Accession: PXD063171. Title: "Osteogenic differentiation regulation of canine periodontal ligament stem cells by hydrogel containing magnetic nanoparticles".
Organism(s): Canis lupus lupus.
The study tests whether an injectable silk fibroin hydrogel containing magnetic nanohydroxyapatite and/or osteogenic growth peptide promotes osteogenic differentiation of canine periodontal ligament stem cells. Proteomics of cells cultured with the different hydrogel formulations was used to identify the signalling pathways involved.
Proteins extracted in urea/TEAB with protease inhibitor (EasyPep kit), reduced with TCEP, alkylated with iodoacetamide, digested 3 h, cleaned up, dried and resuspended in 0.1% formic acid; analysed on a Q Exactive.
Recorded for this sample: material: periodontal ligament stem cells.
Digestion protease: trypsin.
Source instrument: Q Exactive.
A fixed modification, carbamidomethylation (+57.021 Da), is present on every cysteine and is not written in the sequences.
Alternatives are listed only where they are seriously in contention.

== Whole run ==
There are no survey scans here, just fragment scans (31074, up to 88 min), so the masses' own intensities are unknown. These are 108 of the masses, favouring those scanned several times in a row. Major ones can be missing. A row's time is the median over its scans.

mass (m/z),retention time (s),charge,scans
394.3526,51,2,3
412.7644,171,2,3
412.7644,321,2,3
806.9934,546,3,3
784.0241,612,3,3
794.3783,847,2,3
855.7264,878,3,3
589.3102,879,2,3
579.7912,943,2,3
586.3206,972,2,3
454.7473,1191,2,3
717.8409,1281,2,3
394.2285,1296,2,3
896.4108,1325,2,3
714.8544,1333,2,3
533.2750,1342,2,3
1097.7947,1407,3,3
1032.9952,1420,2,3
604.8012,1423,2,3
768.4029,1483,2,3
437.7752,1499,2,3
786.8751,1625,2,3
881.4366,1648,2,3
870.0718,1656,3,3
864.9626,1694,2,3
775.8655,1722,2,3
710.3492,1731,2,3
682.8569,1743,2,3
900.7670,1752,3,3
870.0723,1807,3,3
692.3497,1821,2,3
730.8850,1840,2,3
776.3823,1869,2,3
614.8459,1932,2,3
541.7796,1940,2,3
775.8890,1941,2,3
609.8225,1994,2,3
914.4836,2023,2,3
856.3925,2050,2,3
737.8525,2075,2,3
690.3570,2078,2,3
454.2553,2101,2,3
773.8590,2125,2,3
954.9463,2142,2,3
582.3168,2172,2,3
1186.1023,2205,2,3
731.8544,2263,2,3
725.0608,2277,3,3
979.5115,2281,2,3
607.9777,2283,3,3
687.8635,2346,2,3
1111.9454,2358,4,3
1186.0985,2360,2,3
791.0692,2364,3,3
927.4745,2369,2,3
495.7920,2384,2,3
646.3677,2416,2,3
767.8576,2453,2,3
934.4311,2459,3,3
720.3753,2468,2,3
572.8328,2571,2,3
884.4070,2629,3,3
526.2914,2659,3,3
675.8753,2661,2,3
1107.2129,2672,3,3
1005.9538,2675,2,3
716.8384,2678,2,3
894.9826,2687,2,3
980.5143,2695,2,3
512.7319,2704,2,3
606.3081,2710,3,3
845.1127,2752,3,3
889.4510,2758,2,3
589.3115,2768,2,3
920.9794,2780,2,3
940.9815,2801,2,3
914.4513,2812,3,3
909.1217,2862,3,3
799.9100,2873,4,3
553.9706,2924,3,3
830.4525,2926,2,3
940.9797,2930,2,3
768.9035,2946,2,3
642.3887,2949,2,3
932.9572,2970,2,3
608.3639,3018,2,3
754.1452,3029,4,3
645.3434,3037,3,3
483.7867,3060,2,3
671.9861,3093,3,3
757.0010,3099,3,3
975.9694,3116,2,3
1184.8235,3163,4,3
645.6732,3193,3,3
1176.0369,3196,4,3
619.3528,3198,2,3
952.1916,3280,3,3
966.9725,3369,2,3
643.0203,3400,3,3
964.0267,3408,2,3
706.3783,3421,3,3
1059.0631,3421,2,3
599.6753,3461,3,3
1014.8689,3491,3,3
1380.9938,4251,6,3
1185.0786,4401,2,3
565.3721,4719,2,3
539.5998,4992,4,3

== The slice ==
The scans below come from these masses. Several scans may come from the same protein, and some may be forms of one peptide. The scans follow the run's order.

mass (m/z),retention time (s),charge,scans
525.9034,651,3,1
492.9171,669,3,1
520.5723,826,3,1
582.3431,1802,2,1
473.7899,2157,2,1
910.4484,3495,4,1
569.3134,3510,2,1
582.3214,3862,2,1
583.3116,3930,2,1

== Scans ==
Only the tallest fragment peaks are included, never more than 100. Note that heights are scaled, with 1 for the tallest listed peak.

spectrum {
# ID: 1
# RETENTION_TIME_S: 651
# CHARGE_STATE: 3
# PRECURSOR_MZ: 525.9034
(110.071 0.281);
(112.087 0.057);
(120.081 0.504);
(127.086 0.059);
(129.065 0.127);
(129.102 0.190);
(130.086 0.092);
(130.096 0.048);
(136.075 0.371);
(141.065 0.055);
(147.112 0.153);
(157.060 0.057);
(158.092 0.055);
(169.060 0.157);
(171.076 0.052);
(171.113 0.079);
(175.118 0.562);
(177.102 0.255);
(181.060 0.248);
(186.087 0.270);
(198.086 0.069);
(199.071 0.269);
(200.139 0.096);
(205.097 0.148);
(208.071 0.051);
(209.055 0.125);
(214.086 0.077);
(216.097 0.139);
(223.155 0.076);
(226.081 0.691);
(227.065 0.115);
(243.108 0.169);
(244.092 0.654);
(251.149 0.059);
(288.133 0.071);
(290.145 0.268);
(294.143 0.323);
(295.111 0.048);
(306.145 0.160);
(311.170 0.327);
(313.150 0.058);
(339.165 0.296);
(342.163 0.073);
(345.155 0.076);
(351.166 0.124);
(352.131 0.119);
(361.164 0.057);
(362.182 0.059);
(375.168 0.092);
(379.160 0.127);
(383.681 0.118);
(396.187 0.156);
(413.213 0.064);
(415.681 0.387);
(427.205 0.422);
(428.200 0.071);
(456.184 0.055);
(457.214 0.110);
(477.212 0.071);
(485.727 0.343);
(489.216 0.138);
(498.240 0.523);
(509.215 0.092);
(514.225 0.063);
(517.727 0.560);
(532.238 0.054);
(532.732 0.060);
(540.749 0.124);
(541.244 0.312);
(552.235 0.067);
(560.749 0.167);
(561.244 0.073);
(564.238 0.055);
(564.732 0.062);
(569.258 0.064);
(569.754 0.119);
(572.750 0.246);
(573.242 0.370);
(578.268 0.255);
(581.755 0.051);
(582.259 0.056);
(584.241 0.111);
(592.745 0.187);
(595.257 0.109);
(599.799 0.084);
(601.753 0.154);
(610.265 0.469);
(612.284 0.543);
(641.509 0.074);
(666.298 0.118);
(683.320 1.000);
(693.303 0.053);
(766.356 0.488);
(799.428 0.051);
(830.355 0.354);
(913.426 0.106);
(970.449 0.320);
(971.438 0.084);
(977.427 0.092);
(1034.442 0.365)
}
Best match: ENLGQGFM(+15.99)ANAHDR
Confidence in the match: confident, 99%
Other possibilities: none
Source protein: Epoxide hydrolase 1 (EPHX1, A0A8C0SEZ0)
Peaks accounted for:
- 110.07: imm. H
- 112.09: imm. R-NH3
- 120.08: imm. F
- 158.09: y1-NH3
- 171.11: internal LG
- 175.12: y1
- 177.10: internal GF-CO
- 186.09: internal GQ
- 205.10: internal GF
- 216.10: a2
- 226.08: b2-H2O
- 227.07: b2-NH3
- 243.11: internal GQG
- 244.09: b2
- 290.15: y2
- 295.11: internal FM(+15.99)
- 339.17: b3-H2O
- 342.16: y6 2+
- 352.13: internal GFM(+15.99)
- 383.68: y7-CH4SO 2+
- 396.19: b4-H2O
- 413.21: internal NLGQ
- 415.68: y7 2+
- 427.21: y3
- 457.21: y8-CH4SO 2+
- 485.73: y9-CH4SO 2+
- 489.22: y8 2+
- 498.24: y4
- 509.22: y9-NH3 2+
- 517.73: y9 2+
- 572.75: y10-H2O 2+
- 573.24: y10-NH3 2+
- 578.27: y11-CH4SO 2+
- 581.76: y10 2+
- 582.26: y10 2+ M+1
- 595.26: y5-NH3
- 601.75: y11-NH3 2+
- 610.27: y11 2+
- 612.28: y5
- 666.30: y6-NH3
- 683.32: y6
- 766.36: y7-CH4SO
- 830.36: y7
- 913.43: y8-CH4SO
- 970.45: y9-CH4SO
- 977.43: y8
- 1034.44: y9

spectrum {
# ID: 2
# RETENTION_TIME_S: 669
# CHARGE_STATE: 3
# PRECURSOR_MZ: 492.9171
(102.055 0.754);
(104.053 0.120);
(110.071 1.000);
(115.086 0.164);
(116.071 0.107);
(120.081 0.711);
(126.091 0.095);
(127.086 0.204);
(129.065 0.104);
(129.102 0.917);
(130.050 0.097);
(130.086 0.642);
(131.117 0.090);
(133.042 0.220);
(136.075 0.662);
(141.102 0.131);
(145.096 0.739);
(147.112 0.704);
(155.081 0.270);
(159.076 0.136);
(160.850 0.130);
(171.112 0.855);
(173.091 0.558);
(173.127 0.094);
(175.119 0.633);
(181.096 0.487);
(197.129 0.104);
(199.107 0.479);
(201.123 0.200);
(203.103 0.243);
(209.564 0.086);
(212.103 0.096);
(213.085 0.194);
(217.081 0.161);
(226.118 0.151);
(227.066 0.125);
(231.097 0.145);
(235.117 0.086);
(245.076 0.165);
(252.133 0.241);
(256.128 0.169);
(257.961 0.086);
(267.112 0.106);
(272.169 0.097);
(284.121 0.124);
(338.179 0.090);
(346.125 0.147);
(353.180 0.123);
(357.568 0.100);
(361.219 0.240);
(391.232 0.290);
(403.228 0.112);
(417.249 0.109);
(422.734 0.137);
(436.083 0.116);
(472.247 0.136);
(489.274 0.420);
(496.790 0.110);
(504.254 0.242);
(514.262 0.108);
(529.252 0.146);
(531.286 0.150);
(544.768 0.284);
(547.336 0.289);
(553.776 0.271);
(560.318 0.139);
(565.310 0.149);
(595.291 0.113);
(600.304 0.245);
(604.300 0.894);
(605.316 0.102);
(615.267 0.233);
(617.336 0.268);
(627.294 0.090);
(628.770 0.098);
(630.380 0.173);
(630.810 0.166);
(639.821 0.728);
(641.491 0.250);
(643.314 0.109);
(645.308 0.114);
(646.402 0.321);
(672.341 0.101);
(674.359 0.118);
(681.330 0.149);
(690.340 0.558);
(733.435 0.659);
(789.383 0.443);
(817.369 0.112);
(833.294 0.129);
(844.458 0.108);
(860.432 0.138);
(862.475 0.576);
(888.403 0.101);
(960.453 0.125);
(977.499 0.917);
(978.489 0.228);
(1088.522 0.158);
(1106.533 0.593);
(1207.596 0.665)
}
Best match: PTATEDESVRPFK
Confidence in the match: confident, 99%
Other possibilities: none
Source protein: Epoxide hydrolase 1 (EPHX1, A0A8C0SEZ0)
Peaks accounted for:
- 102.06: imm. E
- 120.08: imm. F
- 129.10: y1-H2O
- 130.09: y1-NH3
- 145.10: internal TA-CO
- 147.11: y1
- 155.08: internal TA-H2O
- 171.11: a2
- 173.09: internal TA
- 181.10: b2-H2O
- 199.11: b2
- 203.10: internal TE-CO
- 213.09: internal TE-H2O
- 217.08: internal ES
- 227.07: internal ED-H2O
- 231.10: internal TE
- 245.08: internal ED
- 252.13: b3-H2O
- 346.13: internal TED
- 353.18: b4-H2O
- 391.23: y3
- 422.73: y7-H2O 2+
- 472.25: internal ESVR
- 544.77: y9-H2O 2+
- 547.34: y4
- 553.78: y9 2+
- 595.29: y10-H2O 2+
- 604.30: y10 2+
- 615.27: b6
- 630.81: y11-H2O 2+
- 639.82: y11 2+
- 646.40: y5
- 681.33: y12-H2O 2+
- 690.34: y12 2+
- 733.44: y6
- 844.46: y7-H2O
- 862.48: y7
- 977.50: y8
- 1088.52: y9-H2O
- 1106.53: y9
- 1207.60: y10

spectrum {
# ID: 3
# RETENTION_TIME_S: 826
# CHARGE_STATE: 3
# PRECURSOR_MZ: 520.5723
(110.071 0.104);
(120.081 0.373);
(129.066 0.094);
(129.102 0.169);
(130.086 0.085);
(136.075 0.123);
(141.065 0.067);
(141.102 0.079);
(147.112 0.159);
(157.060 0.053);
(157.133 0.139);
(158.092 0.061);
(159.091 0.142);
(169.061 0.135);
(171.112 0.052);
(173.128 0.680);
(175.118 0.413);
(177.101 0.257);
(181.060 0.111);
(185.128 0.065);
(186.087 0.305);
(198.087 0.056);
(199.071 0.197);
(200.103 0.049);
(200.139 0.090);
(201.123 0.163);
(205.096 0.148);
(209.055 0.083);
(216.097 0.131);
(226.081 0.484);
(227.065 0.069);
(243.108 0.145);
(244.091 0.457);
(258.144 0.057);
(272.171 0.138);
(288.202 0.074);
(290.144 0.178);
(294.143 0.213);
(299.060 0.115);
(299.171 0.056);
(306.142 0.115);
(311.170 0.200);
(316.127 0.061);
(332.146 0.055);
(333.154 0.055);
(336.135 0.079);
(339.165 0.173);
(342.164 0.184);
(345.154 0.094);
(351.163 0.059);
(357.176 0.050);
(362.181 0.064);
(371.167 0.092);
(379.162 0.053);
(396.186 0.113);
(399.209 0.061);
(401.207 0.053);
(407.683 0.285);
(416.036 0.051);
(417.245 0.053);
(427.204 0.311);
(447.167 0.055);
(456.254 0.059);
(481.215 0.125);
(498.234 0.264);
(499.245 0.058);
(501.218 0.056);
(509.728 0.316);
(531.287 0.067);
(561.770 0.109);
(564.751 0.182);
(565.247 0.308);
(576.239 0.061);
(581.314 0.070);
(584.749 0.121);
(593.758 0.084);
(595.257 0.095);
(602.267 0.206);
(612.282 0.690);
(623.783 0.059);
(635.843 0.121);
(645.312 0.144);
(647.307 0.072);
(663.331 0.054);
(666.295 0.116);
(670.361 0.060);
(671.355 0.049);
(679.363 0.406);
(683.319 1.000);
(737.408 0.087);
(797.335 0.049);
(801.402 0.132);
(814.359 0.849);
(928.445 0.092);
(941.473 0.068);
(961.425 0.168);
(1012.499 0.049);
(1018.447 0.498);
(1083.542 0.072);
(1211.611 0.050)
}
Compared with scan 1, this peptide measures about 15.99 Da lighter. Recurring here: that scan's b2, y1, y2, y3, y5, y6 and y6 2+. Shifted by that mass, divided by the ion's charge: scan 1's y7 to 814.36, y7 2+ to 407.68, y8 to 961.43, y8 2+ to 481.22, y9 to 1018.45.
Best match: ENLGQGFMANAHDR
Confidence in the match: confident, 99%
Other possibilities: none
Source protein: Epoxide hydrolase 1 (EPHX1, A0A8C0SEZ0)
Peaks accounted for:
- 110.07: imm. H
- 120.08: imm. F
- 158.09: y1-NH3
- 171.11: internal LG
- 175.12: y1
- 177.10: internal GF-CO
- 186.09: internal GQ
- 205.10: internal GF
- 216.10: a2
- 226.08: b2-H2O
- 227.07: b2-NH3
- 243.11: internal GQG
- 244.09: b2
- 290.14: y2
- 299.17: internal LGQ
- 333.15: y6-H2O 2+
- 336.14: internal GFM
- 339.17: b3-H2O
- 342.16: y6 2+
- 357.18: b3
- 396.19: b4-H2O
- 407.68: y7 2+
- 427.20: y3
- 481.22: y8 2+
- 501.22: y9-NH3 2+
- 509.73: y9 2+
- 564.75: y10-H2O 2+
- 565.25: y10-NH3 2+
- 593.76: y11-NH3 2+
- 595.26: y5-NH3
- 602.27: y11 2+
- 612.28: y5
- 666.30: y6-NH3
- 683.32: y6
- 797.34: y7-NH3
- 814.36: y7
- 961.43: y8
- 1018.45: y9

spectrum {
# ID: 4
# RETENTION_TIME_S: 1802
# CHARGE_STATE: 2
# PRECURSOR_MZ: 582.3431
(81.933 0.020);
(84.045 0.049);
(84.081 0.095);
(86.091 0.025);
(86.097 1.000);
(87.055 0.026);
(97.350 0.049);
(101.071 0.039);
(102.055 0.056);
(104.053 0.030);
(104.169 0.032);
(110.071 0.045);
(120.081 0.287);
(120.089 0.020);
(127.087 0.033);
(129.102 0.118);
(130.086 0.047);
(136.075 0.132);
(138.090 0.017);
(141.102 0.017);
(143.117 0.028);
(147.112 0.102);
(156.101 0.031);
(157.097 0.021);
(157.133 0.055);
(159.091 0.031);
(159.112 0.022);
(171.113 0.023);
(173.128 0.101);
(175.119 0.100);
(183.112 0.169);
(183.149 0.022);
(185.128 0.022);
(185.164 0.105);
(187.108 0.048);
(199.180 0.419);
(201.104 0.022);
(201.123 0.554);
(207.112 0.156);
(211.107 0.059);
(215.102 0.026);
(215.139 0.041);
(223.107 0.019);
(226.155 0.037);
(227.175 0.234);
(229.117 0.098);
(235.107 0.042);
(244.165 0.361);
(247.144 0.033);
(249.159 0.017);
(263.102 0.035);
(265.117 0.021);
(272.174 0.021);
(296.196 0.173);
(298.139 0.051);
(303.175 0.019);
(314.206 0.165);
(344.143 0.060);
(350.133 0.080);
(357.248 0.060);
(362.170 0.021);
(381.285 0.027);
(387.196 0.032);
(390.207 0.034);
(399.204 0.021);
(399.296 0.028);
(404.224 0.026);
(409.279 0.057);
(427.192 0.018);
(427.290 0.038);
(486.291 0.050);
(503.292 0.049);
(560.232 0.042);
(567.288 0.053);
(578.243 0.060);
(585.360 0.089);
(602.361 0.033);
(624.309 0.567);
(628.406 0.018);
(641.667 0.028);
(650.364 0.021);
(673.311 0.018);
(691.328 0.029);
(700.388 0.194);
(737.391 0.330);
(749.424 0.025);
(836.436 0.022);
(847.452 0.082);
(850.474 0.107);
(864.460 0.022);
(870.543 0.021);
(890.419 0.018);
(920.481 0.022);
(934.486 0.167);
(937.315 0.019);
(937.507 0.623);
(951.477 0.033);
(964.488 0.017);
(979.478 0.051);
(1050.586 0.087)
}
Best match: ILSLLGYTQR
Confidence in the match: confident, 99%
Other possibilities: none
Source protein: Epoxide hydrolase 1 (EPHX1, A0A8C0SEZ0)
Peaks accounted for:
- 84.05: imm. Q-NH3
- 86.10: imm. L/I
- 101.07: imm. Q
- 136.08: imm. Y
- 143.12: internal LG-CO
- 171.11: internal LG
- 173.13: internal LS-CO
- 175.12: y1
- 183.11: internal LS-H2O
- 199.18: a2
- 201.12: internal LS
- 227.18: b2
- 265.12: internal YT
- 296.20: b3-H2O
- 303.18: y2
- 314.21: b3
- 387.20: y3-NH3
- 399.30: a4
- 404.22: y3
- 409.28: b4-H2O
- 427.29: b4
- 567.29: y4
- 624.31: y5
- 737.39: y6
- 850.47: y7
- 920.48: y8-NH3
- 937.51: y8
- 1050.59: y9
Probably co-isolated: EVSFDVELPK [z=2] - y1 147.11, b2 229.12, y2 244.17, y3 357.25, y4 486.29, b5 578.24, y5 585.36, y6 700.39, y7 847.45, y8 934.49

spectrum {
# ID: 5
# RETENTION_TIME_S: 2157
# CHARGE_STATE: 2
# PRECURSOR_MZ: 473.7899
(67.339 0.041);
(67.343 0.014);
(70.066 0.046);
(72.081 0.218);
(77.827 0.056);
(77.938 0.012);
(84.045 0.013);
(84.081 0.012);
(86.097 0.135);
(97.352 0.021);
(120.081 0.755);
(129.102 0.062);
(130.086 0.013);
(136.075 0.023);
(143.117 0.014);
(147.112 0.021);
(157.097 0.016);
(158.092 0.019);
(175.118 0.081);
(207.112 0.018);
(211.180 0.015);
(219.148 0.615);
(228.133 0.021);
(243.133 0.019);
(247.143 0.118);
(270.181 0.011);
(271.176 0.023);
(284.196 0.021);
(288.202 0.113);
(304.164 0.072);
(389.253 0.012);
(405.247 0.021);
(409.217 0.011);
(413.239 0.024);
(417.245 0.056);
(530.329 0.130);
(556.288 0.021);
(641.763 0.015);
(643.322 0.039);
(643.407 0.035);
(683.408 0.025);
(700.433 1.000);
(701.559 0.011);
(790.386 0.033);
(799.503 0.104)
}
Best match: FVGLLELR
Confidence in the match: confident, 99%
Other possibilities: none
Source protein: Epoxide hydrolase 1 (EPHX1, A0A8C0SEZ0)
Peaks accounted for:
- 72.08: imm. V
- 84.05: imm. E-H2O
- 86.10: imm. L/I
- 120.08: imm. F
- 129.10: internal VG-CO
- 157.10: internal VG
- 158.09: y1-NH3
- 175.12: y1
- 219.15: a2
- 243.13: internal LE
- 247.14: b2
- 270.18: internal VGL
- 271.18: y2-NH3
- 284.20: internal GLL
- 288.20: y2
- 304.16: b3
- 389.25: a4
- 413.24: internal GLLE
- 417.25: b4
- 530.33: b5
- 643.41: y5
- 683.41: y6-NH3
- 700.43: y6
- 799.50: y7

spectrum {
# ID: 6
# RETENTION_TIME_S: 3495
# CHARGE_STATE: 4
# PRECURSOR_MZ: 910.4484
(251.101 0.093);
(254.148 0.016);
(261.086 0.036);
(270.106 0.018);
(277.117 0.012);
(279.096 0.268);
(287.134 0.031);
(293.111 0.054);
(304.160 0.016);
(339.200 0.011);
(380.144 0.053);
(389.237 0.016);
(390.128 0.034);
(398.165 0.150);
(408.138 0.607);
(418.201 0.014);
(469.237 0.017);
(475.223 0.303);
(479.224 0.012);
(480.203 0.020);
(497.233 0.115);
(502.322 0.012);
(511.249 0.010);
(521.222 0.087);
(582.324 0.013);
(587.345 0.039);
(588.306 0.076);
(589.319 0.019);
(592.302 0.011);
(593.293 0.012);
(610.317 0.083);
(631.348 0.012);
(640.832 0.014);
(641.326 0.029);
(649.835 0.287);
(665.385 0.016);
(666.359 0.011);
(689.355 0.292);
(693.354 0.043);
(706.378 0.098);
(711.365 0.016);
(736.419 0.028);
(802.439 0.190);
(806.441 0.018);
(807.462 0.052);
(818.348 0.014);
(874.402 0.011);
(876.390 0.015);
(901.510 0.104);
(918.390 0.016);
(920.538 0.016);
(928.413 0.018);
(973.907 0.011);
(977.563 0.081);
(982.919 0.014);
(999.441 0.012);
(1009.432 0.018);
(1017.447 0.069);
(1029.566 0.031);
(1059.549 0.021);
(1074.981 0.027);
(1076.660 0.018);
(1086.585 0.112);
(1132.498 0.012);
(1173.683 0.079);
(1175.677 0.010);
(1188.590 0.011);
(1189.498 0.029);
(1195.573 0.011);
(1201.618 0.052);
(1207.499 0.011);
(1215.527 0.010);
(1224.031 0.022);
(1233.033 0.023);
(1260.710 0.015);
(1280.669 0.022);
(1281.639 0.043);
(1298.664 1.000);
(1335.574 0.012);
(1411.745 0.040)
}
Best match: ESGYMHIQCTKPDTVGCALNDSPVGLAAYILEK selected as M+1
Confidence in the match: fairly confident, 85%
Other possibilities: other - doubtful, 15%
Source protein: Epoxide hydrolase 1 (EPHX1, A0A8C0SEZ0)
Peaks accounted for:
- 389.24: y3
- 502.32: y4
- 587.35: y11 2+
- 665.39: y5
- 736.42: y6
- 807.46: y7
- 818.35: b7
- 874.40: b15 2+
- 920.54: y8
- 928.41: b8-H2O
- 973.91: b17-H2O 2+
- 977.56: y9
- 982.92: b17 2+
- 1009.43: b18-H2O 2+
- 1074.98: b19 2+
- 1173.68: y11
- 1189.50: b21 2+
- 1207.50: b10
- 1224.03: b22-H2O 2+
- 1233.03: b22 2+
- 1260.71: y12
- 1335.57: b11

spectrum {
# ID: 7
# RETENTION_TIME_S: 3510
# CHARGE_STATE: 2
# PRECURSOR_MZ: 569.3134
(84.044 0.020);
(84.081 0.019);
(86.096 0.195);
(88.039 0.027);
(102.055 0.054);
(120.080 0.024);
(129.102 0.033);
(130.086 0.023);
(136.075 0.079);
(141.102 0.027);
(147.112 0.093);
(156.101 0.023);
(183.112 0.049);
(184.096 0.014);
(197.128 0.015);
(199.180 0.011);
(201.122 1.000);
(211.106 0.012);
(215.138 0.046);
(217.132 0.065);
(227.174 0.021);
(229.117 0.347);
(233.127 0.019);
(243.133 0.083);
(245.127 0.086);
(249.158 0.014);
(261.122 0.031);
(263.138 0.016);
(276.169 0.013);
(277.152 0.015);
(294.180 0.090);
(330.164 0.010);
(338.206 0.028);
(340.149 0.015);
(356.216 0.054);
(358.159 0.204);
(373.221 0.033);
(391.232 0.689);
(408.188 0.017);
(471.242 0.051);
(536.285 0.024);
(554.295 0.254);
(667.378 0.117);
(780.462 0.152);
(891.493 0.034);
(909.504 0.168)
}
Best match: DLELLYPFK
Confidence in the match: confident, 99%
Other possibilities: none
Source protein: Epoxide hydrolase 1 (EPHX1, A0A8C0SEZ0)
Peaks accounted for:
- 84.04: imm. E-H2O
- 84.08: imm. K-NH3
- 86.10: imm. L/I
- 88.04: a1
- 102.06: imm. E
- 120.08: imm. F
- 129.10: y1-H2O
- 130.09: y1-NH3
- 136.08: imm. Y
- 147.11: y1
- 199.18: internal LL-CO
- 201.12: a2
- 211.11: b2-H2O
- 215.14: internal LE-CO
- 217.13: internal PF-CO
- 227.17: internal LL
- 229.12: b2
- 233.13: internal YP-CO
- 243.13: internal LE
- 245.13: internal PF
- 261.12: internal YP
- 276.17: y2-H2O
- 277.15: y2-NH3
- 294.18: y2
- 330.16: a3
- 338.21: internal LEL-H2O
- 340.15: b3-H2O
- 356.22: internal LEL
- 358.16: b3
- 373.22: y3-H2O
- 391.23: y3
- 408.19: internal YPF
- 471.24: b4
- 536.29: y4-H2O
- 554.30: y4
- 667.38: y5
- 780.46: y6
- 891.49: y7-H2O
- 909.50: y7

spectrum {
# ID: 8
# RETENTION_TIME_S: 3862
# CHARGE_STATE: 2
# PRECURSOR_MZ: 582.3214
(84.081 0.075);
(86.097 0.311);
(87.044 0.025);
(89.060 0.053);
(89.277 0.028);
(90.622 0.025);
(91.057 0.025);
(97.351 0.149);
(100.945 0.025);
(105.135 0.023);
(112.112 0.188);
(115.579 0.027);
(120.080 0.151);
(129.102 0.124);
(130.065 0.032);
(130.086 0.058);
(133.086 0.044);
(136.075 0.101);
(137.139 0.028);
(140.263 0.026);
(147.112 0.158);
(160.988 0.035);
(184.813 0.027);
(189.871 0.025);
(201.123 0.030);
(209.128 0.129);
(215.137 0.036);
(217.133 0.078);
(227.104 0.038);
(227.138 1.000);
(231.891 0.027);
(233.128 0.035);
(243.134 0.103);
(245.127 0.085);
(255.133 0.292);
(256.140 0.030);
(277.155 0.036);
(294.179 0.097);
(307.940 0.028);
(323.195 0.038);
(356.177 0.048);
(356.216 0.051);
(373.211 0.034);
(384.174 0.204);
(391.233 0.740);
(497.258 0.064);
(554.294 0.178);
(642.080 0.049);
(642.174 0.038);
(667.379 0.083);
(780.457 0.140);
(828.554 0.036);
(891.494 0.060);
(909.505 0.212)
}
Relative to scan 7, this peptide measures about 26.02 Da heavier. Shared peaks include scan 7's y1, y2, y3, y4, y5, y6 and y7. Shifted by that mass: scan 7's b2 to 255.13, b3 to 384.17, b4 to 497.26.
Best match: (+26.02)-DLELLYPFK
Confidence in the match: fairly confident, 85%
Other possibilities: other - doubtful, 15%
Source protein: Epoxide hydrolase 1 (EPHX1, A0A8C0SEZ0)
Peaks accounted for:
- 84.08: imm. K-NH3
- 86.10: imm. L/I
- 120.08: imm. F
- 129.10: y1-H2O
- 130.09: y1-NH3
- 136.08: imm. Y
- 147.11: y1
- 215.14: internal LE-CO
- 217.13: internal PF-CO
- 227.14: a2
- 243.13: internal LE
- 245.13: internal PF
- 255.13: b2
- 277.16: y2-NH3
- 294.18: y2
- 356.18: a3
- 356.22: internal LEL
- 384.17: b3
- 391.23: y3
- 497.26: b4
- 554.29: y4
- 667.38: y5
- 780.46: y6
- 891.49: y7-H2O
- 909.51: y7

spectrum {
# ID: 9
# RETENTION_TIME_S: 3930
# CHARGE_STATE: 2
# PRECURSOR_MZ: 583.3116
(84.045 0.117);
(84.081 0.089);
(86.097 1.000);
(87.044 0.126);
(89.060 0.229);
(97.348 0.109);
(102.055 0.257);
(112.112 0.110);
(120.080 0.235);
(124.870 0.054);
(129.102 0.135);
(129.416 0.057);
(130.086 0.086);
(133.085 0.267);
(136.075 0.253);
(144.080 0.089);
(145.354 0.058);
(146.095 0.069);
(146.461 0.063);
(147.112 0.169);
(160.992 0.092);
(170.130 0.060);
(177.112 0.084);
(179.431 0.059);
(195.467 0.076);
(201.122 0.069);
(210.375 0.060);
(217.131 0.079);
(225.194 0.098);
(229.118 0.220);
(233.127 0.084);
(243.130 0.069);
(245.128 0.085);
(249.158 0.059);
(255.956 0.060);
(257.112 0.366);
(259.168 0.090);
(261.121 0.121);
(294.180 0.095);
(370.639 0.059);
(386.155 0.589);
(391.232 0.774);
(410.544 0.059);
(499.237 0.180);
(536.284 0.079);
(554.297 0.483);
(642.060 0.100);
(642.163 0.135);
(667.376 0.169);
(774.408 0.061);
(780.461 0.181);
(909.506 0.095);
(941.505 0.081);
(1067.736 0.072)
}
Relative to scan 7, this peptide measures about 28.00 Da heavier. The peaks in common include scan 7's y1, y2, y3, y4, y5, y6 and y7. Shifted by that mass: that scan's b2 to 257.11, b3 to 386.16, b4 to 499.24.
Best match: (+27.99)-DLELLYPFK
Confidence in the match: fairly confident, 90%
Other possibilities: none
Source protein: Epoxide hydrolase 1 (EPHX1, A0A8C0SEZ0)
Peaks accounted for:
- 84.05: imm. E-H2O
- 84.08: imm. K-NH3
- 86.10: imm. L/I
- 102.06: imm. E
- 120.08: imm. F
- 129.10: y1-H2O
- 130.09: y1-NH3
- 136.08: imm. Y
- 147.11: y1
- 217.13: internal PF-CO
- 229.12: a2
- 233.13: internal YP-CO
- 243.13: internal LE
- 245.13: internal PF
- 257.11: b2
- 261.12: internal YP
- 294.18: y2
- 386.16: b3
- 391.23: y3
- 499.24: b4
- 536.28: y4-H2O
- 554.30: y4
- 667.38: y5
- 780.46: y6
- 909.51: y7

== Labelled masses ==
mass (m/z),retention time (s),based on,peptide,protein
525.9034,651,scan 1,ENLGQGFM(+15.99)ANAHDR,EPHX1
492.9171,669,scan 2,PTATEDESVRPFK,EPHX1
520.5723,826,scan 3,ENLGQGFMANAHDR,EPHX1
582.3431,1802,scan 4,ILSLLGYTQR,EPHX1
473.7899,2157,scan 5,FVGLLELR,EPHX1
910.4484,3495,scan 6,ESGYMHIQCTKPDTVGCALNDSPVGLAAYILEK selected as M+1,EPHX1
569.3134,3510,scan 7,DLELLYPFK,EPHX1
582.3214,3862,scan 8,(+26.02)-DLELLYPFK,EPHX1
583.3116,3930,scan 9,(+27.99)-DLELLYPFK,EPHX1

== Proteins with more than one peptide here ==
- Scans 1, 2, 3, 4, 5, 6, 7, 8 and 9: 6 peptides of Epoxide hydrolase 1 (EPHX1, A0A8C0SEZ0). These scans cover residues 106-118, 333-351, 361-393, 441-454 and 513-520 of its 520 residues.